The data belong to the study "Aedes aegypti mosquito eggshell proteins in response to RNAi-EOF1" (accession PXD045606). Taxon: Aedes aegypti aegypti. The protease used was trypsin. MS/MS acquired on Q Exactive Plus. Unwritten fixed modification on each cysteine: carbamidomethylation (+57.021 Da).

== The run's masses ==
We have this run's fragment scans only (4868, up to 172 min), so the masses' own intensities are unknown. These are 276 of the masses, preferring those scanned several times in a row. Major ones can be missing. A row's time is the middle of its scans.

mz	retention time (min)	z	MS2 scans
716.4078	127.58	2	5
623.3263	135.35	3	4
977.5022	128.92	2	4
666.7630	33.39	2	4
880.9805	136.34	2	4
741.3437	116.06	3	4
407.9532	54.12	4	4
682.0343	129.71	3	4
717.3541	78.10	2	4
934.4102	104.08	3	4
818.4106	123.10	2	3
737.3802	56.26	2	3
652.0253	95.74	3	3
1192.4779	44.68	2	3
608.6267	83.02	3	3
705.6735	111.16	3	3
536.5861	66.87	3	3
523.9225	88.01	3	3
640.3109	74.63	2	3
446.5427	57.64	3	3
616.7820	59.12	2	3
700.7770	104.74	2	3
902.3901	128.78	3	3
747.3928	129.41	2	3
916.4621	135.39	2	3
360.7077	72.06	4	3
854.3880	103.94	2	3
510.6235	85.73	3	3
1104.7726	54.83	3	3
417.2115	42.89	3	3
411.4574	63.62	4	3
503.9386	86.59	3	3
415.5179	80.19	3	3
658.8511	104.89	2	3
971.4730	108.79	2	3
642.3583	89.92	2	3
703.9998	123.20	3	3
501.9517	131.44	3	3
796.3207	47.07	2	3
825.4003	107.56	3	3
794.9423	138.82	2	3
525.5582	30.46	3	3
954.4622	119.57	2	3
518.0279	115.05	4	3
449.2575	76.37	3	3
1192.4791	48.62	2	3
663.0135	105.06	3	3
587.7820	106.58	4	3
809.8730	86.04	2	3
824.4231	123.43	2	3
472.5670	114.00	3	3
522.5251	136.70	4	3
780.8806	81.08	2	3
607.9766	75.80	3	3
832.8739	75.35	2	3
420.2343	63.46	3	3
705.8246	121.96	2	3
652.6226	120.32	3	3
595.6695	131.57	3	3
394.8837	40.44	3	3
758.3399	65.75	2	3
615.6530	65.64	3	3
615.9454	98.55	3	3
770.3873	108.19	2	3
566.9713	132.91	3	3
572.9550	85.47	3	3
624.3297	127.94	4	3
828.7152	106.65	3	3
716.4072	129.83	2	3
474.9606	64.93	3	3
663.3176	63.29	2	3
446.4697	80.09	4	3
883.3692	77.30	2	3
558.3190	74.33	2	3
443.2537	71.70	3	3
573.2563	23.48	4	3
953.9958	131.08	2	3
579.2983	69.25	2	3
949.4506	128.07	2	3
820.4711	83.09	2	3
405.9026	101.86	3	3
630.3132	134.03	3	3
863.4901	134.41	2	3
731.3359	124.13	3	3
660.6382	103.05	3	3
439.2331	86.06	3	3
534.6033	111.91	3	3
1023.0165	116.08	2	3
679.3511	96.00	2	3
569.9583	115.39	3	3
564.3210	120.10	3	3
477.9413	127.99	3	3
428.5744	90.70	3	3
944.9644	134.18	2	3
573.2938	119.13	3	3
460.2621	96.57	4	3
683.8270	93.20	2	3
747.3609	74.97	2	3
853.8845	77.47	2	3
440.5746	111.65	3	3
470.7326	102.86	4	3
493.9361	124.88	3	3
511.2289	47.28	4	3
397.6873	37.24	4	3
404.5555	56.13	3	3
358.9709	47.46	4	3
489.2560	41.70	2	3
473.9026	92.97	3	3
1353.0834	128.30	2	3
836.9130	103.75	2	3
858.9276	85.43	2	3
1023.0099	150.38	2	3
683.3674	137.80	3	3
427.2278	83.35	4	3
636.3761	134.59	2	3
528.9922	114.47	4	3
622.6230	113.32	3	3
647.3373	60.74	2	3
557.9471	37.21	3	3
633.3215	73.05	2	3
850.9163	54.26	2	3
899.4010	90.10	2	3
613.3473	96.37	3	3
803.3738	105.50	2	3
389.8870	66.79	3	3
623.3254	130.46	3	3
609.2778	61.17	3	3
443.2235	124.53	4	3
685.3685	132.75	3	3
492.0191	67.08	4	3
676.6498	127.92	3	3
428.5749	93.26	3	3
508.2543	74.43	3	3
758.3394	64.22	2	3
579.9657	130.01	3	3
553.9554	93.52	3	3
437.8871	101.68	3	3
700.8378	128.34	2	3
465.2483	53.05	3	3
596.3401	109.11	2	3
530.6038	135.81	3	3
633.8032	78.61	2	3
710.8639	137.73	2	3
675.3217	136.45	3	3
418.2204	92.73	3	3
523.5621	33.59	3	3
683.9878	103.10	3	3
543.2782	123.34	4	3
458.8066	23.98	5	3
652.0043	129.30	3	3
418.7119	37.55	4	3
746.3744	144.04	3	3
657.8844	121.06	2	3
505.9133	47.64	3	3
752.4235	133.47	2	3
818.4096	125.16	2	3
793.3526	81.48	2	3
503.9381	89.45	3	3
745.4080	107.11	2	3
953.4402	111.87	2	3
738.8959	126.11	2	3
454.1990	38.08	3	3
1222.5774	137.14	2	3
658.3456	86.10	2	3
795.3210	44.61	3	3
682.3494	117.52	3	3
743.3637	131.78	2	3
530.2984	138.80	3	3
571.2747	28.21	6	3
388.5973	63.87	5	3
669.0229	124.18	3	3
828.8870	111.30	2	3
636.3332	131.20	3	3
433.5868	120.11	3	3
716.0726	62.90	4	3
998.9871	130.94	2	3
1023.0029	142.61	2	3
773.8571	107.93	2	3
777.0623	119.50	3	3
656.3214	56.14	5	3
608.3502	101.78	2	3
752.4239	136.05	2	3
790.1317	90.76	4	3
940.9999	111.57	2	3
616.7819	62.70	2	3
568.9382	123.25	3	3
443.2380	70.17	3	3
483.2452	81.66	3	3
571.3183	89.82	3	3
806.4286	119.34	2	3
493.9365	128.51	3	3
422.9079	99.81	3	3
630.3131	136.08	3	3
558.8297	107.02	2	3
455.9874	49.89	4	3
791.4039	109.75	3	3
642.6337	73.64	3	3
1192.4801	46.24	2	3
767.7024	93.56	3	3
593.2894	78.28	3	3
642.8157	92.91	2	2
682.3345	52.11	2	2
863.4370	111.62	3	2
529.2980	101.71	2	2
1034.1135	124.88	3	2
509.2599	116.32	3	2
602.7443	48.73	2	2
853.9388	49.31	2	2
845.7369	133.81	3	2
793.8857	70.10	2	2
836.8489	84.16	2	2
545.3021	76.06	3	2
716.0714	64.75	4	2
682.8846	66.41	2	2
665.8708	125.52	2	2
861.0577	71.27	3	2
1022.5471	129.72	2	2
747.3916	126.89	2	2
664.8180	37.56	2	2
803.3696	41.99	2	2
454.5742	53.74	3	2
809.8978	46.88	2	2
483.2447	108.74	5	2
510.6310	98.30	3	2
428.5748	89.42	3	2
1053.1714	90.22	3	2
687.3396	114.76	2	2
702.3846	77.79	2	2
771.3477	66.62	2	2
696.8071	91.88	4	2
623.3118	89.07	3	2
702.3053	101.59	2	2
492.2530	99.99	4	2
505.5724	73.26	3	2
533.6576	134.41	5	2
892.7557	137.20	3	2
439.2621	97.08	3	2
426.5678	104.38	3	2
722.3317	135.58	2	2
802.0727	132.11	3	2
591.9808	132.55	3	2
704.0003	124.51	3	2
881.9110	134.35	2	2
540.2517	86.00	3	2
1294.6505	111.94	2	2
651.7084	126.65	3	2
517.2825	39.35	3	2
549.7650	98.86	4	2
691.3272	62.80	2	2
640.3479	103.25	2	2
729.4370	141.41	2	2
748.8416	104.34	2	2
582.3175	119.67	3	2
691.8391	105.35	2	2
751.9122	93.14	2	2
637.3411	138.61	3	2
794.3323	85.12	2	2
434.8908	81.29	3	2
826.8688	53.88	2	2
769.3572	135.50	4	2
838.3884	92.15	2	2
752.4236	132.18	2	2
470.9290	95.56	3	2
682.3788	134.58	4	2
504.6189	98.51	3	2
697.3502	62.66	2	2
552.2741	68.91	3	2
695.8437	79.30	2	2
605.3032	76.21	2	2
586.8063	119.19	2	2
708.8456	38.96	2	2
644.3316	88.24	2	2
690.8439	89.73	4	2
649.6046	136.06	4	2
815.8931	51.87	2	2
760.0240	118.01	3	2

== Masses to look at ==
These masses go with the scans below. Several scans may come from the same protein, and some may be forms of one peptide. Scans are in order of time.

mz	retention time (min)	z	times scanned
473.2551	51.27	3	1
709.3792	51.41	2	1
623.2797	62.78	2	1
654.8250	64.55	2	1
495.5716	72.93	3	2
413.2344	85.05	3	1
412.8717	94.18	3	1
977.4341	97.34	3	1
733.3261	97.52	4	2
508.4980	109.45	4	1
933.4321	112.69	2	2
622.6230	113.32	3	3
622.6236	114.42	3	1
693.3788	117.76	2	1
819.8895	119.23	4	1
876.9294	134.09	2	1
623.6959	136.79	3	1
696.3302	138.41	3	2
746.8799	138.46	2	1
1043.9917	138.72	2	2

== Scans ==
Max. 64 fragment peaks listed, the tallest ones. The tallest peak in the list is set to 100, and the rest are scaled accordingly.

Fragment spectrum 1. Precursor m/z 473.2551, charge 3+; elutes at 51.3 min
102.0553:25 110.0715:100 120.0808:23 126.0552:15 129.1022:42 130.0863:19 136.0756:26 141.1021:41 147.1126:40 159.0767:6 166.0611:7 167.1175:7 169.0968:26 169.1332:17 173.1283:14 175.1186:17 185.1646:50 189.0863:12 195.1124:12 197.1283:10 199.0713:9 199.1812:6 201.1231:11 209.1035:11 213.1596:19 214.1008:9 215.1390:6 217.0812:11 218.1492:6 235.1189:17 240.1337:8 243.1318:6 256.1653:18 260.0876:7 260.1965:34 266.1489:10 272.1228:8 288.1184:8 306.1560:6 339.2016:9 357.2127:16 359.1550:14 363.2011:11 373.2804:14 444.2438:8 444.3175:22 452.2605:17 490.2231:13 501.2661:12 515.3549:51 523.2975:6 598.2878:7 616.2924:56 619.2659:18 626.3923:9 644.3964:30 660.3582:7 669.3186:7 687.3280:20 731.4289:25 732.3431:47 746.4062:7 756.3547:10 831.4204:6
Peak labels: imm(E) 102.0553, y1-H2O+ 129.1022, y1-NH3+ 130.0863, y1+ 147.1126, b2-H2O+ 240.1337, int. AAL 256.1653, int. SGD 260.0876, y2+ 260.1965, int. EAA 272.1228, int. ASE 288.1184, b3-H2O+ 339.2016, b3+ 357.2127, int. VSGD 359.1550, y3+ 373.2804, b4+ 444.2438, y4+ 444.3175, b5+ 501.2661, y5+ 515.3549, b6-H2O+ 598.2878, b6+ 616.2924, y6-H2O+ 626.3923, y6+ 644.3964, b7-H2O+ 669.3186, b7+ 687.3280, y7+ 731.4289, b8-H2O+ 756.3547
Assignment: KEVSGDASEAALLK
Est. probability: 0.99
Not ruled out: nothing close
From: Sodium/potassium-transporting ATPase subunit alpha (5575790, A0A6I8TEC3)

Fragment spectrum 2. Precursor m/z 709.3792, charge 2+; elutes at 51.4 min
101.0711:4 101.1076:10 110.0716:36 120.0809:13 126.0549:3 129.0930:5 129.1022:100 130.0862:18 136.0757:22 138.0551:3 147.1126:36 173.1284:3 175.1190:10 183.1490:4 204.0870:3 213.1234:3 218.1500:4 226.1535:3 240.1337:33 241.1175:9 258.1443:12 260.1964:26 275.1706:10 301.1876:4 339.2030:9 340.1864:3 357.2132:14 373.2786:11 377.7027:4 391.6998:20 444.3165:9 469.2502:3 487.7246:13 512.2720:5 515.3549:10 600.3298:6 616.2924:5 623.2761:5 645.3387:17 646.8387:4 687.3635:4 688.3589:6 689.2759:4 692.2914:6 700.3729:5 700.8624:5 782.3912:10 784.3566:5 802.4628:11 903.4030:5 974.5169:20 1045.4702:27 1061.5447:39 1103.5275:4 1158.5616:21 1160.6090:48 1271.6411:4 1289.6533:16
Same neutral mass as scan 1, at another charge and at about the same time. Shared peaks include that scan's b3+, b6+, y1+, y2+, y3+, y4+ and y5+.
Peak labels: a1+ 101.1076, y1-H2O+ 129.1022, y1-NH3+ 130.0862, y1+ 147.1126, b2-H2O+ 240.1337, b2-NH3+ 241.1175, b2+ 258.1443, y2+ 260.1964, b3-H2O+ 339.2030, b3-NH3+ 340.1864, b3+ 357.2132, y3+ 373.2786, y4+ 444.3165, b10++ 487.7246, y5+ 515.3549, b6+ 616.2924, y13++ 645.3387, p-H2O++ 700.3729, p-NH3++ 700.8624, y8+ 802.4628, b9+ 903.4030, y10+ 974.5169, b11+ 1045.4702, y11+ 1061.5447, b12+ 1158.5616, y12+ 1160.6090, b13+ 1271.6411, y13+ 1289.6533
Assignment: KEVSGDASEAALLK
Est. probability: 0.99
Not ruled out: nothing close
From: Sodium/potassium-transporting ATPase subunit alpha (5575790, A0A6I8TEC3)

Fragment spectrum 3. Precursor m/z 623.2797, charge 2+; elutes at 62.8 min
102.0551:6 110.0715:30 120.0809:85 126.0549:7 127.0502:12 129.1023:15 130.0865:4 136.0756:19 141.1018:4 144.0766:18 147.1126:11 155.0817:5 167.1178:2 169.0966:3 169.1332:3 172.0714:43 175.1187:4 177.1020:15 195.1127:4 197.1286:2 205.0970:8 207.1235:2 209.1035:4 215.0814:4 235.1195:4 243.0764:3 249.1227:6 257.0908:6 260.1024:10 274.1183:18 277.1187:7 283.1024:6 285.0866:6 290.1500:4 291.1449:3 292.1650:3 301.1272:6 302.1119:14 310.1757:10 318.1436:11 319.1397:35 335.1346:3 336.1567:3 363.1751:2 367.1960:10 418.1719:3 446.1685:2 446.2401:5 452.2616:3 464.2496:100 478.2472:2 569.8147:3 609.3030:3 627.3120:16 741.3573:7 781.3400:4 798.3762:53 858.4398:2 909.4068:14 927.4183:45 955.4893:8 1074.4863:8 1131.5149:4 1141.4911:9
Peak labels: imm(E) 102.0551, imm(F) 120.0809, y1-H2O+ 129.1023, y1-NH3+ 130.0865, imm(Y) 136.0756, a2+ 144.0766, y1+ 147.1126, int. PG 155.0817, b2+ 172.0714, int. GF-CO 177.1020, int. GF 205.0970, int. FE-CO 249.1227, int. FE 277.1187, a3+ 291.1449, y2-H2O+ 292.1650, b3-H2O+ 301.1272, b3-NH3+ 302.1119, y2+ 310.1757, int. YPG 318.1436, b3+ 319.1397, int. GNY 335.1346, y3+ 367.1960, y4-H2O+ 446.2401, y4+ 464.2496, y5+ 627.3120, y6+ 741.3573, y7+ 798.3762, y8-H2O+ 909.4068, y8+ 927.4183, y9+ 1074.4863, y10+ 1131.5149
Assignment: NGFEGNYPGYK
Est. probability: 0.99
Not ruled out: nothing close
From: AAEL006138-PA (AaeL_AAEL006138, A0A1S4FCW2)

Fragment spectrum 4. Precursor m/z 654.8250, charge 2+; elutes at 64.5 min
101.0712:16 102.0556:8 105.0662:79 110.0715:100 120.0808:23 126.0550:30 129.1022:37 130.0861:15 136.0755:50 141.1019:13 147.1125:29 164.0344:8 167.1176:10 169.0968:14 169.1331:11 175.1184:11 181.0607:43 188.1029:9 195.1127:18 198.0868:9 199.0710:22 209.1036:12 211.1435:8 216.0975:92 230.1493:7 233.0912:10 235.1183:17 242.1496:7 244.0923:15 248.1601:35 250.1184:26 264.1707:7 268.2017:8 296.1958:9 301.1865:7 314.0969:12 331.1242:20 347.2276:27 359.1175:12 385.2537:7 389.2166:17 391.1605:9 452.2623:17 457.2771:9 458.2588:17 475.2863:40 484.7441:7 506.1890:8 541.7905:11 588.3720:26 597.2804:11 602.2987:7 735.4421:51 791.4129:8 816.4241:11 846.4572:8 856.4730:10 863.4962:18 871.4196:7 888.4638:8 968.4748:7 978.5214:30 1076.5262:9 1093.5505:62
Peak labels: imm(Q) 101.0712, imm(F) 120.0808, y1-H2O+ 129.1022, y1-NH3+ 130.0861, y1+ 147.1125, a2+ 188.1029, b2-H2O+ 198.0868, b2-NH3+ 199.0710, b2+ 216.0975, y2-H2O+ 230.1493, int. IQ 242.1496, int. QD 244.0923, y2+ 248.1601, b3-NH3+ 314.0969, b3+ 331.1242, y3+ 347.2276, int. QDD 359.1175, int. QFI 389.2166, int. DQF 391.1605, y4-H2O+ 457.2771, y4-NH3+ 458.2588, y4+ 475.2863, int. DDQF 506.1890, y5+ 588.3720, y10-H2O++ 602.2987, y6+ 735.4421, y7+ 863.4962, y8+ 978.5214, y9-NH3+ 1076.5262, y9+ 1093.5505
Assignment: SQDDQFIQVTK
Est. probability: 0.99
Not ruled out: nothing close
From: AAEL006138-PA (AaeL_AAEL006138, A0A1S4FCW2)

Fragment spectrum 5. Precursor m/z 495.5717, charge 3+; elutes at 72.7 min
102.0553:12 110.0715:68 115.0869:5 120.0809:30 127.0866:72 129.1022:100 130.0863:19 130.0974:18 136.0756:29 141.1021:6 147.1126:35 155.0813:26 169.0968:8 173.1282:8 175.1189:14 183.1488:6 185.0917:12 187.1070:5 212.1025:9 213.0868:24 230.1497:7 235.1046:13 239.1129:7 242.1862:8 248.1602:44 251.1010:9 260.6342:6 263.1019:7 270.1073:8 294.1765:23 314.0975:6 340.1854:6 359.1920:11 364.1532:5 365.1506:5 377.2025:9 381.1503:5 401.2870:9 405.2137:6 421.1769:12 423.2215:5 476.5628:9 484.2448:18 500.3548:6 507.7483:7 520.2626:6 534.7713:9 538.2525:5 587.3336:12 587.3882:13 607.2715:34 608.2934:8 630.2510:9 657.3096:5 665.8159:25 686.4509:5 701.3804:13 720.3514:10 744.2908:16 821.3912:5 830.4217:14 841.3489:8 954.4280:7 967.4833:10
Peak labels: imm(E) 102.0553, imm(H) 110.0715, imm(F) 120.0809, a2+ 127.0866, y1-H2O+ 129.1022, y1-NH3+ 130.0863, y1+ 147.1126, b2+ 155.0813, int. PD-CO 185.0917, int. NP 212.1025, int. PD 213.0868, y2-H2O+ 230.1497, int. TH 239.1129, y2+ 248.1602, int. DF 263.1019, b3+ 270.1073, y5++ 294.1765, int. PLE 340.1854, y3-H2O+ 359.1920, y3+ 377.2025, int. HEN 381.1503, y12+++ 476.5628, y8++ 484.2448, y9++ 534.7713, y5+ 587.3336, y11++ 665.8159, y6+ 701.3804, y7+ 830.4217, y8+ 967.4833
Assignment: GPDFTHENPLETK
Est. probability: 0.99
Not ruled out: nothing close
From: Sodium/potassium-transporting ATPase subunit alpha (5575790, A0A6I8TEC3)

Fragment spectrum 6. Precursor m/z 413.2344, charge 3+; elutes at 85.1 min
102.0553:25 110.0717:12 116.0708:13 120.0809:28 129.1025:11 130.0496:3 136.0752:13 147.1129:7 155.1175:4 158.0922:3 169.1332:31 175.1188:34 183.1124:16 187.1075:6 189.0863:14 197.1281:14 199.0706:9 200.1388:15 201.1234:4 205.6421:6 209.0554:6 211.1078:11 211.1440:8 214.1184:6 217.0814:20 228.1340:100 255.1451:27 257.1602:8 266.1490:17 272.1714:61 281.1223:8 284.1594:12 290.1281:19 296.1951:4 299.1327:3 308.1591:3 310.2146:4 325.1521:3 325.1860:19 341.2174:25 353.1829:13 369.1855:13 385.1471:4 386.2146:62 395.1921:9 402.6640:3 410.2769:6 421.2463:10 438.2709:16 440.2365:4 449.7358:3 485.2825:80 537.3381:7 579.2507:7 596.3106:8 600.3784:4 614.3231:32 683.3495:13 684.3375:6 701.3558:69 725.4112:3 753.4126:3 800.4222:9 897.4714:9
Peak labels: imm(E) 102.0553, y1-NH3+ 158.0922, int. PV-CO 169.1332, y1+ 175.1188, int. VS 187.1075, int. SE-CO 189.0863, int. PV 197.1281, int. SE-H2O 199.0706, a2+ 200.1388, b2-NH3+ 211.1078, int. IP 211.1440, int. VN 214.1184, int. SE 217.0814, b2+ 228.1340, y2-NH3+ 255.1451, int. PVS-H2O 266.1490, y2+ 272.1714, int. PVS 284.1594, int. IPV 310.2146, int. NIP 325.1860, b3+ 341.2174, y3-NH3+ 369.1855, y3+ 386.2146, a4+ 410.2769, b4-NH3+ 421.2463, b4+ 438.2709, y8-H2O++ 440.2365, y4+ 485.2825, b5+ 537.3381, y5-H2O+ 596.3106, y5+ 614.3231, y6-H2O+ 683.3495, y6+ 701.3558, b7+ 753.4126, y7+ 800.4222, y8+ 897.4714
Assignment: LNIPVSEVNPR
Est. probability: 0.99
Not ruled out: nothing close
From: Sodium/potassium-transporting ATPase subunit alpha (5575790, A0A6I8TEC3)

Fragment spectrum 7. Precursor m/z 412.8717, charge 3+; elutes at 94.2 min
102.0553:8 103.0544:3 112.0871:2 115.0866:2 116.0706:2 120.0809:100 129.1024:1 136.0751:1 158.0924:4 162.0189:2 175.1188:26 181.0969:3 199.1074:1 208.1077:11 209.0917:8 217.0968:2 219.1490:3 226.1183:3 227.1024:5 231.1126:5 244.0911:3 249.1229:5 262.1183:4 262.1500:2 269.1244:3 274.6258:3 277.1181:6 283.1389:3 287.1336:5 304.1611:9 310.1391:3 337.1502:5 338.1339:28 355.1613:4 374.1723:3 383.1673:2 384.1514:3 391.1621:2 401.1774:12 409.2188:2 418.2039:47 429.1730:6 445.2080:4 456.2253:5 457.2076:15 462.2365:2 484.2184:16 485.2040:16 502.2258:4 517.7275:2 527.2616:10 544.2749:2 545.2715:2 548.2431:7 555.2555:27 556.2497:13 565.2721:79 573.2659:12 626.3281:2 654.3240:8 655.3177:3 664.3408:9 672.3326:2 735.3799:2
Peak labels: imm(E) 102.0553, imm(R-NH3) 112.0871, imm(F) 120.0809, y1-NH3+ 158.0924, y1+ 175.1188, int. PE-CO 199.1074, b2-H2O+ 208.1077, b2-NH3+ 209.0917, b2+ 226.1183, int. PE 227.1024, int. NE 244.0911, int. EF-CO 249.1229, int. FN 262.1183, y4-NH3++ 274.6258, int. EF 277.1181, y4++ 283.1389, y2-NH3+ 287.1336, y2+ 304.1611, b3-H2O+ 337.1502, b3-NH3+ 338.1339, b3+ 355.1613, int. PEF 374.1723, int. FNE 391.1621, y3-NH3+ 401.1774, y3+ 418.2039, int. PEFA 445.2080, b4-H2O+ 484.2184, b4-NH3+ 485.2040, b4+ 502.2258, int. PEFAV 544.2749, a5+ 545.2715, y4-NH3+ 548.2431, b5-H2O+ 555.2555, y4+ 565.2721, b5+ 573.2659, b6-H2O+ 654.3240, y5+ 664.3408, b6+ 672.3326, y6+ 735.3799
Assignment: QPEFAVFNER
Est. probability: 0.99
Not ruled out: nothing close
From: AAEL006138-PA (AaeL_AAEL006138, A0A1S4FCW2)

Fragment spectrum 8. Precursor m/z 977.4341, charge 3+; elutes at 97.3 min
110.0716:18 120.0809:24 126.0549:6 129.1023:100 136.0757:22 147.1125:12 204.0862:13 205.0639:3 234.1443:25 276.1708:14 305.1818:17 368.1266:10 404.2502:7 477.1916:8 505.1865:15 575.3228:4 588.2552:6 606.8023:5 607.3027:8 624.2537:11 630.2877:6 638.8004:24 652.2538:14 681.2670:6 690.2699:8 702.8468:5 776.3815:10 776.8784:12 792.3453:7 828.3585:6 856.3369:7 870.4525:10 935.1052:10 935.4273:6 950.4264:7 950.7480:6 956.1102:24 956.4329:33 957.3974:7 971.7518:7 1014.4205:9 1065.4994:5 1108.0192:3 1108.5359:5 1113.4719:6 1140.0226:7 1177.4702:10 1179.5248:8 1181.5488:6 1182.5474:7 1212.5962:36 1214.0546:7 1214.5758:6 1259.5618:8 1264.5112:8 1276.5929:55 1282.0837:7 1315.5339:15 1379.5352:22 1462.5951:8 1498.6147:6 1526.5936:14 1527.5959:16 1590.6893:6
Peak labels: imm(H) 110.0716, imm(F) 120.0809, y1-H2O+ 129.1023, imm(Y) 136.0757, y1+ 147.1125, b2+ 205.0639, y2+ 234.1443, int. FK 276.1708, y3+ 305.1818, b3+ 368.1266, y4+ 404.2502, a4+ 477.1916, b4+ 505.1865, b5-CH4SO+ 588.2552, y12-CH4SO++ 606.8023, y12-CH4SO++ M+1 607.3027, y12-NH3++ 630.2877, y12++ 638.8004, b5+ 652.2538, b12-H2O++ 681.2670, b12++ 690.2699, y13++ 702.8468, y14++ 776.3815, y14++ M+1 776.8784, b7-CH4SO+ 792.3453, b7+ 856.3369, y17-NH3++ 950.4264, b8+ 957.3974, p-NH3+++ 971.7518, b9+ 1014.4205, y10+ 1065.4994, y21-CH4SO++ 1108.0192, b10-CH4SO+ 1113.4719, y21++ 1140.0226, b10+ 1177.4702, y12-CH4SO+ 1212.5962, y12-NH3+ 1259.5618, b11+ 1264.5112, y12+ 1276.5929, y23++ 1282.0837, b12-CH4SO+ 1315.5339, b12+ 1379.5352, b13-CH4SO+ 1462.5951, a13+ 1498.6147, b13+ 1526.5936, b13+ M+1 1527.5959, b14-CH4SO+ 1590.6893
Assignment: M(+15.99)GYHFGFTGYSDFKPNTNQM(+15.99)GNVASK
Est. probability: 0.99
Not ruled out: nothing close
From: AAEL006138-PA (AaeL_AAEL006138, A0A1S4FCW2)

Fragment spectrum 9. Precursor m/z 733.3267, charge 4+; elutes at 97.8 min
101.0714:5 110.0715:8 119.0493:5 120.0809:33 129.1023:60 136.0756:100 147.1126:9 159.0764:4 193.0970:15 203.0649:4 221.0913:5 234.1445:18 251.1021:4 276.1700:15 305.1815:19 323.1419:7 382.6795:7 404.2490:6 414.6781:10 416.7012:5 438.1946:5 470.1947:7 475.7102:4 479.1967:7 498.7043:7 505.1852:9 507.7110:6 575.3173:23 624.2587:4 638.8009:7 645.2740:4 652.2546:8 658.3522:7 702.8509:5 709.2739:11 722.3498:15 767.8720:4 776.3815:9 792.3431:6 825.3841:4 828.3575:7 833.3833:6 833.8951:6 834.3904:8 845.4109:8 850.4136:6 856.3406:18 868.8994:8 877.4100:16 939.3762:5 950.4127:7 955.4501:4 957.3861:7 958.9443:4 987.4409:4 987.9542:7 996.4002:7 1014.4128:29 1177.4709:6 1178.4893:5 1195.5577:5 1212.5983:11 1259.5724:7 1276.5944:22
Same neutral mass as scan 8, at another charge and at about the same time. Recurring here: that scan's y1+, y2+, y3+, y4+, y12+, y12++, y13++ and y14++.
Peak labels: imm(Q) 101.0714, imm(H) 110.0715, imm(F) 120.0809, y1-H2O+ 129.1023, imm(Y) 136.0756, y1+ 147.1126, int. TG 159.0764, int. GY-CO 193.0970, int. SD 203.0649, int. GY 221.0913, y2+ 234.1445, int. YS 251.1021, int. FK 276.1700, y3+ 305.1815, y4+ 404.2490, y8-H2O++ 416.7012, b8-H2O++ 470.1947, b8++ 479.1967, b9-H2O++ 498.7043, b4+ 505.1852, b9++ 507.7110, y6+ 575.3173, a5+ 624.2587, y12++ 638.8009, b6-CH4SO+ 645.2740, b5+ 652.2546, y7-CH4SO+ 658.3522, y13++ 702.8509, b6+ 709.2739, y7+ 722.3498, y14-NH3++ 767.8720, y14++ 776.3815, b7-CH4SO+ 792.3431, y15-NH3++ 825.3841, y8-NH3+ 833.3833, y15++ 833.8951, y15++ M+1 834.3904, y16-CH4SO++ 845.4109, y8+ 850.4136, b7+ 856.3406, y16-NH3++ 868.8994, y16++ 877.4100, b8-H2O+ 939.3762, b9-CH4SO+ 950.4127, b8+ 957.3861, y17++ 958.9443, b9-H2O+ 996.4002, b9+ 1014.4128, b10+ 1177.4709, b20++ 1178.4893, y12-CH4SO+ 1212.5983, y12-NH3+ 1259.5724, y12+ 1276.5944
Assignment: M(+15.99)GYHFGFTGYSDFKPNTNQM(+15.99)GNVASK
Est. probability: 0.99
Not ruled out: nothing close
From: AAEL006138-PA (AaeL_AAEL006138, A0A1S4FCW2)

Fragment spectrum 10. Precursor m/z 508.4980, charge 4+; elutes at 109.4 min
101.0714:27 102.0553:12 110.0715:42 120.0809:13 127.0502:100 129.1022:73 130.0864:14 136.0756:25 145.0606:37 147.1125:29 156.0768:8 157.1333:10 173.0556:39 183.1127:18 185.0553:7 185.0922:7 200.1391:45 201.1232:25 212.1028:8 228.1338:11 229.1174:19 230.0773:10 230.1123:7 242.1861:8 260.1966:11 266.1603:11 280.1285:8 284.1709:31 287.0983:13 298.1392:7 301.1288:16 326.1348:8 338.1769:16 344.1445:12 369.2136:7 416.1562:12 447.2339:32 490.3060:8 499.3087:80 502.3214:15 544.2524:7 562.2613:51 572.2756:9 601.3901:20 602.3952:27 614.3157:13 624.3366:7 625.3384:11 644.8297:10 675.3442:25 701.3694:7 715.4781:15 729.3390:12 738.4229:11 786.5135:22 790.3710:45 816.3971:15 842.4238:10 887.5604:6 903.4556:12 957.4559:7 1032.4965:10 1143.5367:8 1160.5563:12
Peak labels: imm(Q) 101.0714, imm(E) 102.0553, imm(H) 110.0715, y1-H2O+ 129.1022, y1-NH3+ 130.0864, imm(Y) 136.0756, a2+ 145.0606, y1+ 147.1125, b2+ 173.0556, y2-H2O+ 266.1603, y2+ 284.1709, b3+ 287.0983, y5++ 338.1769, int. LDD 344.1445, int. DYH 416.1562, y3+ 447.2339, y4-H2O+ 544.2524, y4+ 562.2613, y10++ 644.8297, y5+ 675.3442, y11++ 701.3694, y6+ 790.3710, y13++ 816.3971, y7+ 903.4556, y8+ 1032.4965, y9-NH3+ 1143.5367, y9+ 1160.5563
Assignment: GDNLDDLKQELDIDYHK
Est. probability: 0.99
Not ruled out: nothing close
From: Sodium/potassium-transporting ATPase subunit alpha (5575790, A0A6I8TEC3)

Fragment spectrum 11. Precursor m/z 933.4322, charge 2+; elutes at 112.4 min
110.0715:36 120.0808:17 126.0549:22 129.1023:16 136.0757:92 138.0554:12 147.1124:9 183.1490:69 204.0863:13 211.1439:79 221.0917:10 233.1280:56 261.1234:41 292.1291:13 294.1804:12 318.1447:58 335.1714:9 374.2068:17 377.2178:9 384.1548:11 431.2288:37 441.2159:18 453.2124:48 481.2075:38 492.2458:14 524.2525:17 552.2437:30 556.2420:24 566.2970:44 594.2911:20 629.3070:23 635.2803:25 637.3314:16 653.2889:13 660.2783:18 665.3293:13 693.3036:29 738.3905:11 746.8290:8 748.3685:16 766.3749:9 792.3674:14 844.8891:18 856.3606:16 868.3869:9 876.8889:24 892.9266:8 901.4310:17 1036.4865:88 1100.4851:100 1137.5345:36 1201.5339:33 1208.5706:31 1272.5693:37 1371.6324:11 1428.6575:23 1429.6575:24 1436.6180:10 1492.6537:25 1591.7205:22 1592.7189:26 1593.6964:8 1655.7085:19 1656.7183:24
Peak labels: imm(H) 110.0715, imm(F) 120.0808, y1-H2O+ 129.1023, imm(Y) 136.0757, y1+ 147.1124, a2+ 183.1490, b2+ 211.1439, int. YG 221.0917, int. PY-CO 233.1280, int. PY 261.1234, int. GYA 292.1291, y2+ 294.1804, int. PYG 318.1447, b3+ 374.2068, y3-CH4SO+ 377.2178, int. YGY 384.1548, b4+ 431.2288, y3+ 441.2159, int. PYGY 481.2075, y4-CH4SO+ 492.2458, int. PYGYA 552.2437, y4+ 556.2420, a5+ 566.2970, b5+ 594.2911, y5-CH4SO+ 629.3070, a6+ 637.3314, int. PYGYAT 653.2889, int. PFYHD 660.2783, b6+ 665.3293, y5+ 693.3036, y12++ 746.8290, b7-H2O+ 748.3685, b7+ 766.3749, y6-CH4SO+ 792.3674, y14-CH4SO++ 844.8891, y6+ 856.3606, y14++ 876.8889, p-CH4SO++ 901.4310, y8-CH4SO+ 1036.4865, y8+ 1100.4851, y9-CH4SO+ 1137.5345, y9+ 1201.5339, y10-CH4SO+ 1208.5706, y10+ 1272.5693, y11-CH4SO+ 1371.6324, y12-CH4SO+ 1428.6575, y12-CH4SO+ M+1 1429.6575, y12+ 1492.6537, y13-CH4SO+ 1591.7205, y13-CH4SO+ M+1 1592.7189, y13+ 1655.7085, y13+ M+1 1656.7183
Assignment: LPYGYATPFYHDM(+15.99)FK
Est. probability: 0.99
Not ruled out: nothing close
From: AAEL006138-PA (AaeL_AAEL006138, A0A1S4FCW2)

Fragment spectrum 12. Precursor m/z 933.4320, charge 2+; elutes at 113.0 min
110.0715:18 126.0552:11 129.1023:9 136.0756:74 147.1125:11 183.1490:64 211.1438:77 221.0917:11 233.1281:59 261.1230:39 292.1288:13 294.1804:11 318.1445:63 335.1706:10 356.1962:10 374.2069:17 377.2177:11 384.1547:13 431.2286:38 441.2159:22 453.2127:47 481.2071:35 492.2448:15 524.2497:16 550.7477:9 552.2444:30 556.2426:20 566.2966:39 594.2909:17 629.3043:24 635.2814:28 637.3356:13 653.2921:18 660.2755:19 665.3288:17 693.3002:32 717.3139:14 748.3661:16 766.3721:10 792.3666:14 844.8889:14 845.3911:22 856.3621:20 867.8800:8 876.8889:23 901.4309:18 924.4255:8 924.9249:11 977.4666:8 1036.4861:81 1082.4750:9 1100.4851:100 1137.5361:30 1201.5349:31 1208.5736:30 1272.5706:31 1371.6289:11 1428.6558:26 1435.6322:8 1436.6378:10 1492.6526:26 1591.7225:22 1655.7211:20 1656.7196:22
The same precursor as scan 11. The peaks in common include that scan's y5+, y6+, y8+, y9+, y10+, y12+, y13+ and y14++.
Peak labels: imm(H) 110.0715, y1-H2O+ 129.1023, imm(Y) 136.0756, y1+ 147.1125, a2+ 183.1490, b2+ 211.1438, int. YG 221.0917, int. PY-CO 233.1281, int. PY 261.1230, int. GYA 292.1288, y2+ 294.1804, int. PYG 318.1445, b3-H2O+ 356.1962, b3+ 374.2069, y3-CH4SO+ 377.2177, int. YGY 384.1547, b4+ 431.2286, y3+ 441.2159, int. PYGY 481.2071, y4-CH4SO+ 492.2448, y8++ 550.7477, int. PYGYA 552.2444, y4+ 556.2426, a5+ 566.2966, b5+ 594.2909, y5-CH4SO+ 629.3043, a6+ 637.3356, int. PYGYAT 653.2921, int. PFYHD 660.2755, b6+ 665.3288, y5+ 693.3002, b7-H2O+ 748.3661, b7+ 766.3721, y6-CH4SO+ 792.3666, y14-CH4SO++ 844.8889, y14-CH4SO++ M+1 845.3911, y6+ 856.3621, y14-H2O++ 867.8800, y14++ 876.8889, p-CH4SO++ 901.4309, p-H2O++ 924.4255, p-NH3++ 924.9249, y8-CH4SO+ 1036.4861, y8-H2O+ 1082.4750, y8+ 1100.4851, y9-CH4SO+ 1137.5361, y9+ 1201.5349, y10-CH4SO+ 1208.5736, y10+ 1272.5706, y11-CH4SO+ 1371.6289, y12-CH4SO+ 1428.6558, y11+ 1435.6322, y11+ M+1 1436.6378, y12+ 1492.6526, y13-CH4SO+ 1591.7225, y13+ 1655.7211, y13+ M+1 1656.7196
Assignment: LPYGYATPFYHDM(+15.99)FK
Est. probability: 0.99
Not ruled out: nothing close
From: AAEL006138-PA (AaeL_AAEL006138, A0A1S4FCW2)

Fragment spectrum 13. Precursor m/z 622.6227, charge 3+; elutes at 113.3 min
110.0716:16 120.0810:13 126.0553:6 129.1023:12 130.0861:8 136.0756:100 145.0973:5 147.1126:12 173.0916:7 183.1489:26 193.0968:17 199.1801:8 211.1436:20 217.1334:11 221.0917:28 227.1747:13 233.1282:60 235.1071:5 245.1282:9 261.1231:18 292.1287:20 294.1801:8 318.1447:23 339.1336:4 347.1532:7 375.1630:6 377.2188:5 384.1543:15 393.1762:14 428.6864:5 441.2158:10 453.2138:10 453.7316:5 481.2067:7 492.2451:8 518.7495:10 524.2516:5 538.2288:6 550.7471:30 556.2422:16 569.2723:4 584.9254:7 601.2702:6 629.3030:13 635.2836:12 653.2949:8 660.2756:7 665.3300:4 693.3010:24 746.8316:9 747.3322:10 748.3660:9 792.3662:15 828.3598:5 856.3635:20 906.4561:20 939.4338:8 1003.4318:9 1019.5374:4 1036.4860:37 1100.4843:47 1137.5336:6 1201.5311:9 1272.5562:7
The same neutral mass as scan 12, at another charge and at about the same time. The peaks in common include scan 12's y2+, y3+, y4+, y5+, y6+, y8+, y8++ and y9+.
Peak labels: imm(H) 110.0716, imm(F) 120.0810, y1-H2O+ 129.1023, y1-NH3+ 130.0861, imm(Y) 136.0756, int. AT-CO 145.0973, y1+ 147.1126, int. AT 173.0916, a2+ 183.1489, int. YG-CO 193.0968, b2+ 211.1436, int. PF-CO 217.1334, int. YG 221.0917, int. PY-CO 233.1282, int. YA 235.1071, int. PF 245.1282, int. PY 261.1231, int. GYA 292.1287, y2+ 294.1801, int. PYG 318.1447, y5++ 347.1532, y3-CH4SO+ 377.2188, int. YGY 384.1543, int. GYAT 393.1762, y6++ 428.6864, y3+ 441.2158, int. PYGY 481.2067, y4-CH4SO+ 492.2451, y8-CH4SO++ 518.7495, y4-H2O+ 538.2288, y8++ 550.7471, y4+ 556.2422, y9-CH4SO++ 569.2723, y14+++ 584.9254, y9++ 601.2702, y5-CH4SO+ 629.3030, int. PYGYAT 653.2949, int. PFYHD 660.2756, b6+ 665.3300, y5+ 693.3010, y12++ 746.8316, y12++ M+1 747.3322, b7-H2O+ 748.3660, y6-CH4SO+ 792.3662, y13++ 828.3598, y6+ 856.3635, y7-CH4SO+ 939.4338, y7+ 1003.4318, y8-CH4SO+ 1036.4860, y8+ 1100.4843, y9-CH4SO+ 1137.5336, y9+ 1201.5311
Assignment: LPYGYATPFYHDM(+15.99)FK
Est. probability: 0.99
Not ruled out: nothing close
From: AAEL006138-PA (AaeL_AAEL006138, A0A1S4FCW2)

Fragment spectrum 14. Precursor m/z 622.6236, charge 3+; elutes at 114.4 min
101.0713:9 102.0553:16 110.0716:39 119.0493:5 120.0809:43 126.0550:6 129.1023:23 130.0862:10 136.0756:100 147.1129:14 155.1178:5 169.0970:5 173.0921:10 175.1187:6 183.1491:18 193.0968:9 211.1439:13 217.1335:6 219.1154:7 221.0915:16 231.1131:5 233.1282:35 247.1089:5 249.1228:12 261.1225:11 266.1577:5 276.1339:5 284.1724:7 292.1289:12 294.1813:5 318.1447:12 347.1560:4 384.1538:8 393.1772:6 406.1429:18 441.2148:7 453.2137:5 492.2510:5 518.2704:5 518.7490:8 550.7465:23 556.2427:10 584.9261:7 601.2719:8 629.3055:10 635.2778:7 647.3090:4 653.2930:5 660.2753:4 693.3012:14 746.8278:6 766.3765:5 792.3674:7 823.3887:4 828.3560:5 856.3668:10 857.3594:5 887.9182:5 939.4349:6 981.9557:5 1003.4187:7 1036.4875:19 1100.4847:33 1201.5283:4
The same neutral mass as scan 12, at another charge. Recurring here: that scan's y2+, y3+, y4+, y5+, y6+, y8+, y8++ and y9+.
Peak labels: imm(H) 110.0716, imm(F) 120.0809, y1-H2O+ 129.1023, y1-NH3+ 130.0862, imm(Y) 136.0756, y1+ 147.1129, int. AT 173.0921, a2+ 183.1491, int. YG-CO 193.0968, b2+ 211.1439, int. YG 221.0915, int. PY-CO 233.1282, int. PY 261.1225, int. GYA 292.1289, y2+ 294.1813, int. PYG 318.1447, y5++ 347.1560, int. YGY 384.1538, int. GYAT 393.1772, y3+ 441.2148, y8-CH4SO++ 518.7490, y8++ 550.7465, y4+ 556.2427, y14+++ 584.9261, y9++ 601.2719, y5-CH4SO+ 629.3055, b6-H2O+ 647.3090, int. PYGYAT 653.2930, int. PFYHD 660.2753, y5+ 693.3012, y12++ 746.8278, b7+ 766.3765, y6-CH4SO+ 792.3674, y13++ 828.3560, y6+ 856.3668, y7-CH4SO+ 939.4349, y7+ 1003.4187, y8-CH4SO+ 1036.4875, y8+ 1100.4847, y9+ 1201.5283
Assignment: LPYGYATPFYHDM(+15.99)FK
Est. probability: 0.99
Not ruled out: nothing close
From: AAEL006138-PA (AaeL_AAEL006138, A0A1S4FCW2)

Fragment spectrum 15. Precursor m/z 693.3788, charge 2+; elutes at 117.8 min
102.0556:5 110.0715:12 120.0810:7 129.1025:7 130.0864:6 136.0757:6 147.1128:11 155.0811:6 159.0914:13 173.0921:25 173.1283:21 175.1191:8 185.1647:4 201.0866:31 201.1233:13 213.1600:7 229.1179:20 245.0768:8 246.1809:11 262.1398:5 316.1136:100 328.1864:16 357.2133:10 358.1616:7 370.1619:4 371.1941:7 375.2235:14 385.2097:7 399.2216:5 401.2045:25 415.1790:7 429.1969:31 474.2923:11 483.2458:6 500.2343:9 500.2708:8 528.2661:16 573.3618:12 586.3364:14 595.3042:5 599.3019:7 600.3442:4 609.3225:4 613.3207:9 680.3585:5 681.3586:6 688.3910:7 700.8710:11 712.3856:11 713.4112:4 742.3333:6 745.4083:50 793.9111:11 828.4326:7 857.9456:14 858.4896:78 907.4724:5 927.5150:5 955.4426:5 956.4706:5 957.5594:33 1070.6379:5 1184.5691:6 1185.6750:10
Peak labels: imm(E) 102.0556, y1-H2O+ 129.1025, y1-NH3+ 130.0864, y1+ 147.1128, a2+ 173.0921, int. LV-CO 185.1647, b2+ 201.0866, int. DL-CO 201.1233, int. LV 213.1600, int. DL 229.1179, int. ED 245.0768, y2+ 246.1809, b3+ 316.1136, int. DLV 328.1864, y3-H2O+ 357.2133, int. EDL 358.1616, int. GDVV 371.1941, y3+ 375.2235, int. VIGD 385.2097, a4+ 401.2045, b4+ 429.1969, y4+ 474.2923, a5+ 500.2708, b5+ 528.2661, y5+ 573.3618, b7-H2O+ 680.3585, y6+ 688.3910, y7+ 745.4083, y8+ 858.4896, y9+ 957.5594, y10+ 1070.6379, y11+ 1185.6750
Assignment: AEDLVIGDVVEVK
Est. probability: 0.99
Not ruled out: nothing close
From: Sodium/potassium-transporting ATPase subunit alpha (5575790, A0A6I8TEC3)

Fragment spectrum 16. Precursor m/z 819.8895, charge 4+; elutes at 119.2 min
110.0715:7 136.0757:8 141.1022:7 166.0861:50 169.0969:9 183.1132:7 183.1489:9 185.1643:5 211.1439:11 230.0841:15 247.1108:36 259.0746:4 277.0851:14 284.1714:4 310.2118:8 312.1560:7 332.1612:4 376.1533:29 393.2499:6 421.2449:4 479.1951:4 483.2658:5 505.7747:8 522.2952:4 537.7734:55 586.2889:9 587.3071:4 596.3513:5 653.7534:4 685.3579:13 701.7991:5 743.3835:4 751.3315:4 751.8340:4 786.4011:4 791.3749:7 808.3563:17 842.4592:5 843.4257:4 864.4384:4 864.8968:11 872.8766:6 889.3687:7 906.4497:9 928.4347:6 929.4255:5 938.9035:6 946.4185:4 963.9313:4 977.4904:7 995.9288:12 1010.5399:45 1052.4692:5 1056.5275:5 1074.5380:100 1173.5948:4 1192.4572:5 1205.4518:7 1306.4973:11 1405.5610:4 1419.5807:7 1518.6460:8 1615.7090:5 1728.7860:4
Peak labels: imm(H) 110.0715, imm(Y) 136.0757, int. PA-CO 141.1022, int. PA 169.0969, b2-CH4SO+ 183.1132, int. PL-CO 183.1489, int. PL 211.1439, b2+ 247.1108, int. M(+15.99)E-H2O 259.0746, int. M(+15.99)E 277.0851, y2+ 284.1714, int. PLV 310.2118, b3-CH4SO+ 312.1560, int. PAY 332.1612, b3+ 376.1533, int. PAYM(+15.99) 479.1951, y4+ 483.2658, y9-CH4SO++ 505.7747, b5-CH4SO+ 522.2952, y9++ 537.7734, b5+ 586.2889, y10++ 587.3071, y5+ 596.3513, b6+ 685.3579, y6+ 743.3835, b7+ 786.4011, b8+ 843.4257, b15++ 889.3687, y7+ 906.4497, b16++ 938.9035, y8+ 977.4904, b17++ 995.9288, y9-CH4SO+ 1010.5399, b18++ 1052.4692, y9+ 1074.5380
Assignment: VM(+15.99)EPLVTGECETHYDVNLVPAYM(+15.99)IQAHK
Est. probability: 0.99
Not ruled out: nothing close
From: AAEL006138-PA (AaeL_AAEL006138, A0A1S4FCW2)

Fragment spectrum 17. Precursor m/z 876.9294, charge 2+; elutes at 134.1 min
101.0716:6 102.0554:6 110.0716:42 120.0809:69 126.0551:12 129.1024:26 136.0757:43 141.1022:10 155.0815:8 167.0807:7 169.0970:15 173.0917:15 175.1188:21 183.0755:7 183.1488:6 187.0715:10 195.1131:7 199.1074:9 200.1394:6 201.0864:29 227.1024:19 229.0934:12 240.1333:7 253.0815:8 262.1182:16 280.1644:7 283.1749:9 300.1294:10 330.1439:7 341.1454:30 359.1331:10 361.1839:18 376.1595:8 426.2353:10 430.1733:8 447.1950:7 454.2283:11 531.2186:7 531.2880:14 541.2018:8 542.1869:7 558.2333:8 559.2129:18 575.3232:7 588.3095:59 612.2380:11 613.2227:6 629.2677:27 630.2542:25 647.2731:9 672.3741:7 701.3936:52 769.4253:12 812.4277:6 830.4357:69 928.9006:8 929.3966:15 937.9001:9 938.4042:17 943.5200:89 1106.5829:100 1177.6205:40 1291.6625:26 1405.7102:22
Peak labels: a1+ 102.0554, imm(F) 120.0809, imm(Y) 136.0757, a2+ 173.0917, y1+ 175.1188, b2-H2O+ 183.0755, int. GE 187.0715, b2+ 201.0864, int. NN 229.0934, int. FN 262.1182, int. NNA 300.1294, b3-H2O+ 330.1439, y3+ 361.1839, int. FNN 376.1595, int. AFNN 447.1950, y5+ 531.2880, b5-H2O+ 558.2333, b5-NH3+ 559.2129, y6+ 588.3095, b6-H2O+ 629.2677, b6-NH3+ 630.2542, b6+ 647.2731, y7+ 701.3936, y8-H2O+ 812.4277, y8+ 830.4357, y9+ 943.5200, y10+ 1106.5829, y11+ 1177.6205, y12+ 1291.6625, y13+ 1405.7102
Assignment: EAFNNAYLELGGLGER
Est. probability: 0.99
Not ruled out: nothing close
From: Sodium/potassium-transporting ATPase subunit alpha (5575790, A0A6I8TEC3)

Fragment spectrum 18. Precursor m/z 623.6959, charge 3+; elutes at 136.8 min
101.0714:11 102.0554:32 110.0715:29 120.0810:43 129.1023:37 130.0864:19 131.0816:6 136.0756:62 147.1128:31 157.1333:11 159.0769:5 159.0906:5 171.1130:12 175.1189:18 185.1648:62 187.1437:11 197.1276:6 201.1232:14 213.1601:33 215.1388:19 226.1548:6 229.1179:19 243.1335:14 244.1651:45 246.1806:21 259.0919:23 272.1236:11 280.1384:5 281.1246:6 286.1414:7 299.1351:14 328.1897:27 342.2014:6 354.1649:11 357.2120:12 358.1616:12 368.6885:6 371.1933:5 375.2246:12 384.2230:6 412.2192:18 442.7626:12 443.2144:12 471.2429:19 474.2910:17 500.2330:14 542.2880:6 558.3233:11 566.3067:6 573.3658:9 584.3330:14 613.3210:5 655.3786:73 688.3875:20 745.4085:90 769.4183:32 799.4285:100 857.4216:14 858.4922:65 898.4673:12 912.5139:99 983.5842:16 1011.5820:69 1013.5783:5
Against scan 15, the neutral mass is about 483.32 Da heavier. Shared peaks include scan 15's y1+, y2+, y3+, y4+, y5+, y6+, y7+ and y8+. Shifted by that mass: scan 15's b3+ to 799.4285 (b7+ here), b4+ to 912.5139 (b8+ here), b5+ to 1011.5820 (b9+ here).
Peak labels: imm(E) 102.0554, y1-H2O+ 129.1023, y1-NH3+ 130.0864, y1+ 147.1128, int. IG 171.1130, a2+ 187.1437, b2-H2O+ 197.1276, int. DL-CO 201.1232, b2+ 215.1388, int. DL 229.1179, y2+ 246.1806, int. GDV 272.1236, int. IGD 286.1414, y3-H2O+ 357.2120, int. EDL 358.1616, int. GDVV 371.1933, y3+ 375.2246, int. DVVE 443.2144, y4+ 474.2910, y5+ 573.3658, y11-H2O++ 584.3330, y6+ 688.3875, y7+ 745.4085, b7+ 799.4285, y8+ 858.4922, b8+ 912.5139, a9+ 983.5842, b9+ 1011.5820
Assignment: LTLRAEDLVIGDVVEVK
Est. probability: 0.99
Not ruled out: nothing close
From: Sodium/potassium-transporting ATPase subunit alpha (5575790, A0A6I8TEC3)
Apparently also in the isolation window: LVEEIASDLENPSNLPK [z=3] - b2+ 213.1601, y2+ 244.1651, b3+ 342.2014, b4+ 471.2429, y5+ 558.3233, y6+ 655.3786, y7+ 769.4183, b8+ 857.4216, y8+ 898.4673

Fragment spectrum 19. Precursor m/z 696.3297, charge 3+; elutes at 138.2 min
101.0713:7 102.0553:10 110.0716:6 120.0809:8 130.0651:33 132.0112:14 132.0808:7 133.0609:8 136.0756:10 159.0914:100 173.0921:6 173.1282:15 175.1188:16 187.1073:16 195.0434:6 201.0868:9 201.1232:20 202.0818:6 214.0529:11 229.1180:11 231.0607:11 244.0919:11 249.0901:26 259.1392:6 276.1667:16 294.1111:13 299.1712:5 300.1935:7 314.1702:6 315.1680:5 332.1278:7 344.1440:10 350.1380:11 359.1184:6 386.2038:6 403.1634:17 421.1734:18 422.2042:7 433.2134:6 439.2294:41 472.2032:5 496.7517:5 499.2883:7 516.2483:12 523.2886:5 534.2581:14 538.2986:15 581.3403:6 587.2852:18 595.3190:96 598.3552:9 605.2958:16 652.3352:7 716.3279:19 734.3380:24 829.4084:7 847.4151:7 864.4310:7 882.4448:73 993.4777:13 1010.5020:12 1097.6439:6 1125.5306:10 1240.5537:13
Peak labels: imm(Q) 101.0713, imm(E) 102.0553, imm(Y) 136.0756, imm(W) 159.0914, int. TA 173.0921, y1+ 175.1188, int. AE 201.0868, int. LD-CO 201.1232, int. LD 229.1180, int. DD 231.0607, int. DQ 244.0919, b2+ 249.0901, y2-NH3+ 259.1392, y2+ 276.1667, int. LAE 314.1702, b3-H2O+ 332.1278, int. LDD 344.1440, b3+ 350.1380, int. DDQ 359.1184, b4-H2O+ 403.1634, b4+ 421.1734, y3-NH3+ 422.2042, y7-NH3++ 433.2134, y3+ 439.2294, int. LDDQ 472.2032, y8-H2O++ 496.7517, b5-H2O+ 516.2483, b5+ 534.2581, y4+ 538.2986, b6-H2O+ 587.2852, y5+ 595.3190, b6+ 605.2958, b7-H2O+ 716.3279, b7+ 734.3380, b8-H2O+ 829.4084, b8+ 847.4151, y7-H2O+ 864.4310, y7+ 882.4448, y8+ 1010.5020, y9+ 1125.5306, y10+ 1240.5537
Assignment: TM(+15.99)TALAELDDQWTGVYTR
Est. probability: 0.99
Not ruled out: nothing close
From: AAEL006138-PA (AaeL_AAEL006138, A0A1S4FCW2)

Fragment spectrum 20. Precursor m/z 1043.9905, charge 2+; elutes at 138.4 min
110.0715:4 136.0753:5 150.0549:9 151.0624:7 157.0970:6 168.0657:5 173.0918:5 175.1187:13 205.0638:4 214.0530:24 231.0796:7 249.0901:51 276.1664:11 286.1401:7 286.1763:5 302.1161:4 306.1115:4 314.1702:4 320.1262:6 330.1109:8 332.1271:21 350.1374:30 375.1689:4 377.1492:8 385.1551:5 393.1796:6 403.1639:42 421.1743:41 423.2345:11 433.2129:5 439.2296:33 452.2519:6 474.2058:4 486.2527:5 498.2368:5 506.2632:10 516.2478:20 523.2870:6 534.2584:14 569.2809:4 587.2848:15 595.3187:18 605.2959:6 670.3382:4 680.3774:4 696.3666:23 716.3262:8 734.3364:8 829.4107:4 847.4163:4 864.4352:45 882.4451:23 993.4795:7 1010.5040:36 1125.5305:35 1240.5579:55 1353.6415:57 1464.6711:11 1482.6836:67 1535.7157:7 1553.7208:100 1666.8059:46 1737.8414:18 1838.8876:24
Same neutral mass as scan 19, at another charge and at about the same time. Shared peaks include scan 19's y1+, y2+, y3+, y5+, y7+, y8+, y9+ and y10+.
Peak labels: imm(Y) 136.0753, int. GV 157.0970, int. TA 173.0918, y1+ 175.1187, b2-H2O+ 231.0796, b2+ 249.0901, y2+ 276.1664, b3-CH4SO+ 286.1401, int. TAL 286.1763, int. M(+15.99)TA-H2O 302.1161, int. LAE 314.1702, int. M(+15.99)TA 320.1262, b3-H2O+ 332.1271, b3+ 350.1374, a4+ 393.1796, b4-H2O+ 403.1639, b4+ 421.1743, int. M(+15.99)TAL 433.2129, y3+ 439.2296, a5+ 506.2632, b5-H2O+ 516.2478, b5+ 534.2584, b6-H2O+ 587.2848, y5+ 595.3187, b6+ 605.2959, b7-CH4SO+ 670.3382, y6+ 696.3666, b7-H2O+ 716.3262, b7+ 734.3364, b8-H2O+ 829.4107, b8+ 847.4163, y7-H2O+ 864.4352, y7+ 882.4451, y8+ 1010.5040, y9+ 1125.5305, y10+ 1240.5579, y11+ 1353.6415, y12-H2O+ 1464.6711, y12+ 1482.6836, y13-H2O+ 1535.7157, y13+ 1553.7208, y14+ 1666.8059, y15+ 1737.8414, y16+ 1838.8876
Assignment: TM(+15.99)TALAELDDQWTGVYTR
Est. probability: 0.99
Not ruled out: nothing close
From: AAEL006138-PA (AaeL_AAEL006138, A0A1S4FCW2)

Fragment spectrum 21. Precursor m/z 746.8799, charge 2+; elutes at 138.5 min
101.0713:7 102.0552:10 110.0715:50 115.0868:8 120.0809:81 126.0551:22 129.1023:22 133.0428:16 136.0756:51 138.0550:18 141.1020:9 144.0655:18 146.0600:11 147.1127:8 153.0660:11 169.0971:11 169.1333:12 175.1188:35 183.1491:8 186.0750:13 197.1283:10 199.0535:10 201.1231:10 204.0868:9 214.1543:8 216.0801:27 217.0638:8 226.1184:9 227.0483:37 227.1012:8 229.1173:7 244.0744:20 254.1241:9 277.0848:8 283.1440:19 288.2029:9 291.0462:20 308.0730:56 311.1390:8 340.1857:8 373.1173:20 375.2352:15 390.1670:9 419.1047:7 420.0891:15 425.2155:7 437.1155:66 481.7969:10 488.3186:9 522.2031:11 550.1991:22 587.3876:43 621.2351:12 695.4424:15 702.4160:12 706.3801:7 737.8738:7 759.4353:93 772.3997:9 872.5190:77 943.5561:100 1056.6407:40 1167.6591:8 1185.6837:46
Peak labels: imm(E) 102.0552, a1+ 133.0428, y1+ 175.1188, int. LS 201.1231, b2-CH4SO+ 244.0744, int. M(+15.99)E 277.0848, y2+ 288.2029, b2+ 308.0730, b3-CH4SO+ 373.1173, y3+ 375.2352, int. M(+15.99)EL 390.1670, b3-H2O+ 419.1047, b3+ 437.1155, y4+ 488.3186, a4+ 522.2031, b4+ 550.1991, y5+ 587.3876, b5+ 621.2351, y6+ 702.4160, p-H2O++ 737.8738, y7+ 759.4353, y8+ 872.5190, y9+ 943.5561, y10+ 1056.6407, y11+ 1185.6837
Assignment: CM(+15.99)ELALGDVLSIR
Est. probability: 0.99
Not ruled out: nothing close
From: Sodium/potassium-transporting ATPase subunit alpha (5575790, A0A6I8TEC3)

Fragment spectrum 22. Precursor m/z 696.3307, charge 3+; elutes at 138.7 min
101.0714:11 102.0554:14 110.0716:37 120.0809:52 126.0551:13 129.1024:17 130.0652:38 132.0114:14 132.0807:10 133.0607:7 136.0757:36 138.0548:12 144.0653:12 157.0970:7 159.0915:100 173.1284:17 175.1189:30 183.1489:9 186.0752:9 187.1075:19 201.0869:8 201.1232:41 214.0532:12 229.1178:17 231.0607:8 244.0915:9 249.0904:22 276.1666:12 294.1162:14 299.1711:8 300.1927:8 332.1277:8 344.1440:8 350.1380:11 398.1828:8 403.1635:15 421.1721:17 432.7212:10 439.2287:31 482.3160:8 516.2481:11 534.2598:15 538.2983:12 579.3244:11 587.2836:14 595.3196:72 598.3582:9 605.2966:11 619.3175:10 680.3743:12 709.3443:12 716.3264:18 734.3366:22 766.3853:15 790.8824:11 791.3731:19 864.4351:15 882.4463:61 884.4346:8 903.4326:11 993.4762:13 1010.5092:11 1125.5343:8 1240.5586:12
The same precursor as scan 19. Recurring here: that scan's y2+, y3+, y4+, y5+, y7+, y8+, y9+ and y10+.
Peak labels: imm(Q) 101.0714, imm(E) 102.0554, int. GV-CO 129.1024, imm(Y) 136.0757, int. GV 157.0970, imm(W) 159.0915, y1+ 175.1189, int. AE 201.0869, int. LD-CO 201.1232, int. LD 229.1178, int. DD 231.0607, int. DQ 244.0915, b2+ 249.0904, y2+ 276.1666, b3-H2O+ 332.1277, int. LDD 344.1440, b3+ 350.1380, b4-H2O+ 403.1635, b4+ 421.1721, y7-H2O++ 432.7212, y3+ 439.2287, b5-H2O+ 516.2481, b5+ 534.2598, y4+ 538.2983, b6-H2O+ 587.2836, y5+ 595.3196, b6+ 605.2966, b7-H2O+ 716.3264, b7+ 734.3366, y7-H2O+ 864.4351, y7+ 882.4463, y17++ 993.4762, y8+ 1010.5092, y9+ 1125.5343, y10+ 1240.5586
Assignment: TM(+15.99)TALAELDDQWTGVYTR
Est. probability: 0.99
Not ruled out: nothing close
From: AAEL006138-PA (AaeL_AAEL006138, A0A1S4FCW2)

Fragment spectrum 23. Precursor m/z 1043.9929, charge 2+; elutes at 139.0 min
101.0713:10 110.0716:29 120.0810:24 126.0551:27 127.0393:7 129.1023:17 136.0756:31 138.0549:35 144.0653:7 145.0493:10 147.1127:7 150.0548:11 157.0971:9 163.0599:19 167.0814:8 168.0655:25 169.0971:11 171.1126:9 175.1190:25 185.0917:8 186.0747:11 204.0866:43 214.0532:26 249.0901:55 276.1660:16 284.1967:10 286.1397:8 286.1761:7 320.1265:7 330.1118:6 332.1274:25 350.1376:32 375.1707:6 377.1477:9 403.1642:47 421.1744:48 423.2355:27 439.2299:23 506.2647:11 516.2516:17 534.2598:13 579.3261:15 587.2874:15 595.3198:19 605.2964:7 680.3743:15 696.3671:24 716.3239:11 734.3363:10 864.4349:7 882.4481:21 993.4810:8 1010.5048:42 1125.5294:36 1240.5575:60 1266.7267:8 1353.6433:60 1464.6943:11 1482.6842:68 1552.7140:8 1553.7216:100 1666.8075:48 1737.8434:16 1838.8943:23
The same neutral mass as scan 22, at another charge and at about the same time. The peaks in common include scan 22's y1+, y2+, y3+, y5+, y7+, y8+, y9+ and y10+.
Peak labels: imm(Q) 101.0713, int. GV-CO 129.1023, imm(Y) 136.0756, int. GV 157.0971, y1+ 175.1190, b2-CH4SO+ 185.0917, b2+ 249.0901, y2+ 276.1660, b3-CH4SO+ 286.1397, int. TAL 286.1761, int. M(+15.99)TA 320.1265, b3-H2O+ 332.1274, b3+ 350.1376, b4-H2O+ 403.1642, b4+ 421.1744, y3+ 439.2299, a5+ 506.2647, b5-H2O+ 516.2516, b5+ 534.2598, b6-H2O+ 587.2874, y5+ 595.3198, b6+ 605.2964, y6+ 696.3671, b7-H2O+ 716.3239, b7+ 734.3363, y7-H2O+ 864.4349, y7+ 882.4481, y8+ 1010.5048, y9+ 1125.5294, y10+ 1240.5575, y11+ 1353.6433, y12+ 1482.6842, y13+ 1553.7216, y14+ 1666.8075, y15+ 1737.8434, y16+ 1838.8943
Assignment: TM(+15.99)TALAELDDQWTGVYTR
Est. probability: 0.99
Not ruled out: nothing close
From: AAEL006138-PA (AaeL_AAEL006138, A0A1S4FCW2)

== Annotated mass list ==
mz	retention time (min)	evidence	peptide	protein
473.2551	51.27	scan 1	KEVSGDASEAALLK	Sodium/potassium-transporting ATPase subunit alpha (A0A6I8TEC3)
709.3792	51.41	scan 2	KEVSGDASEAALLK	Sodium/potassium-transporting ATPase subunit alpha (A0A6I8TEC3)
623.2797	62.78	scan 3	NGFEGNYPGYK	AAEL006138-PA (A0A1S4FCW2)
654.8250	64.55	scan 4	SQDDQFIQVTK	AAEL006138-PA (A0A1S4FCW2)
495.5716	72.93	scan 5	GPDFTHENPLETK	Sodium/potassium-transporting ATPase subunit alpha (A0A6I8TEC3)
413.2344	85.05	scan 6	LNIPVSEVNPR	Sodium/potassium-transporting ATPase subunit alpha (A0A6I8TEC3)
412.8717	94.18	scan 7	QPEFAVFNER	AAEL006138-PA (A0A1S4FCW2)
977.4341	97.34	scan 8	M(+15.99)GYHFGFTGYSDFKPNTNQM(+15.99)GNVASK	AAEL006138-PA (A0A1S4FCW2)
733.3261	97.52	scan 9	M(+15.99)GYHFGFTGYSDFKPNTNQM(+15.99)GNVASK	AAEL006138-PA (A0A1S4FCW2)
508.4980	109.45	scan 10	GDNLDDLKQELDIDYHK	Sodium/potassium-transporting ATPase subunit alpha (A0A6I8TEC3)
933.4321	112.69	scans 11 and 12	LPYGYATPFYHDM(+15.99)FK	AAEL006138-PA (A0A1S4FCW2)
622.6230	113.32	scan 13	LPYGYATPFYHDM(+15.99)FK	AAEL006138-PA (A0A1S4FCW2)
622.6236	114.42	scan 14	LPYGYATPFYHDM(+15.99)FK	AAEL006138-PA (A0A1S4FCW2)
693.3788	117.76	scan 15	AEDLVIGDVVEVK	Sodium/potassium-transporting ATPase subunit alpha (A0A6I8TEC3)
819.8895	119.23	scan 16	VM(+15.99)EPLVTGECETHYDVNLVPAYM(+15.99)IQAHK	AAEL006138-PA (A0A1S4FCW2)
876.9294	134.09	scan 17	EAFNNAYLELGGLGER	Sodium/potassium-transporting ATPase subunit alpha (A0A6I8TEC3)
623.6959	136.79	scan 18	LTLRAEDLVIGDVVEVK	Sodium/potassium-transporting ATPase subunit alpha (A0A6I8TEC3)
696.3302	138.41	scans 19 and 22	TM(+15.99)TALAELDDQWTGVYTR	AAEL006138-PA (A0A1S4FCW2)
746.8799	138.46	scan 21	CM(+15.99)ELALGDVLSIR	Sodium/potassium-transporting ATPase subunit alpha (A0A6I8TEC3)
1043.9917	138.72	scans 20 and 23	TM(+15.99)TALAELDDQWTGVYTR	AAEL006138-PA (A0A1S4FCW2)

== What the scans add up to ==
- Scans 1, 2, 5, 6, 10, 15, 17, 18 and 21: 8 peptides of Sodium/potassium-transporting ATPase subunit alpha (5575790, A0A6I8TEC3). These scans cover residues 46-62, 195-211, 245-257, 462-488, 553-568 and 665-675 of its 1040 residues.
- Scans 3, 4, 7, 8, 9, 11, 12, 13, 14, 16, 19, 20, 22 and 23: 7 peptides of AAEL006138-PA (AaeL_AAEL006138, A0A1S4FCW2). These scans cover residues 29-39, 101-118, 137-161, 234-261, 271-281 and 292-317 of its 2142 residues.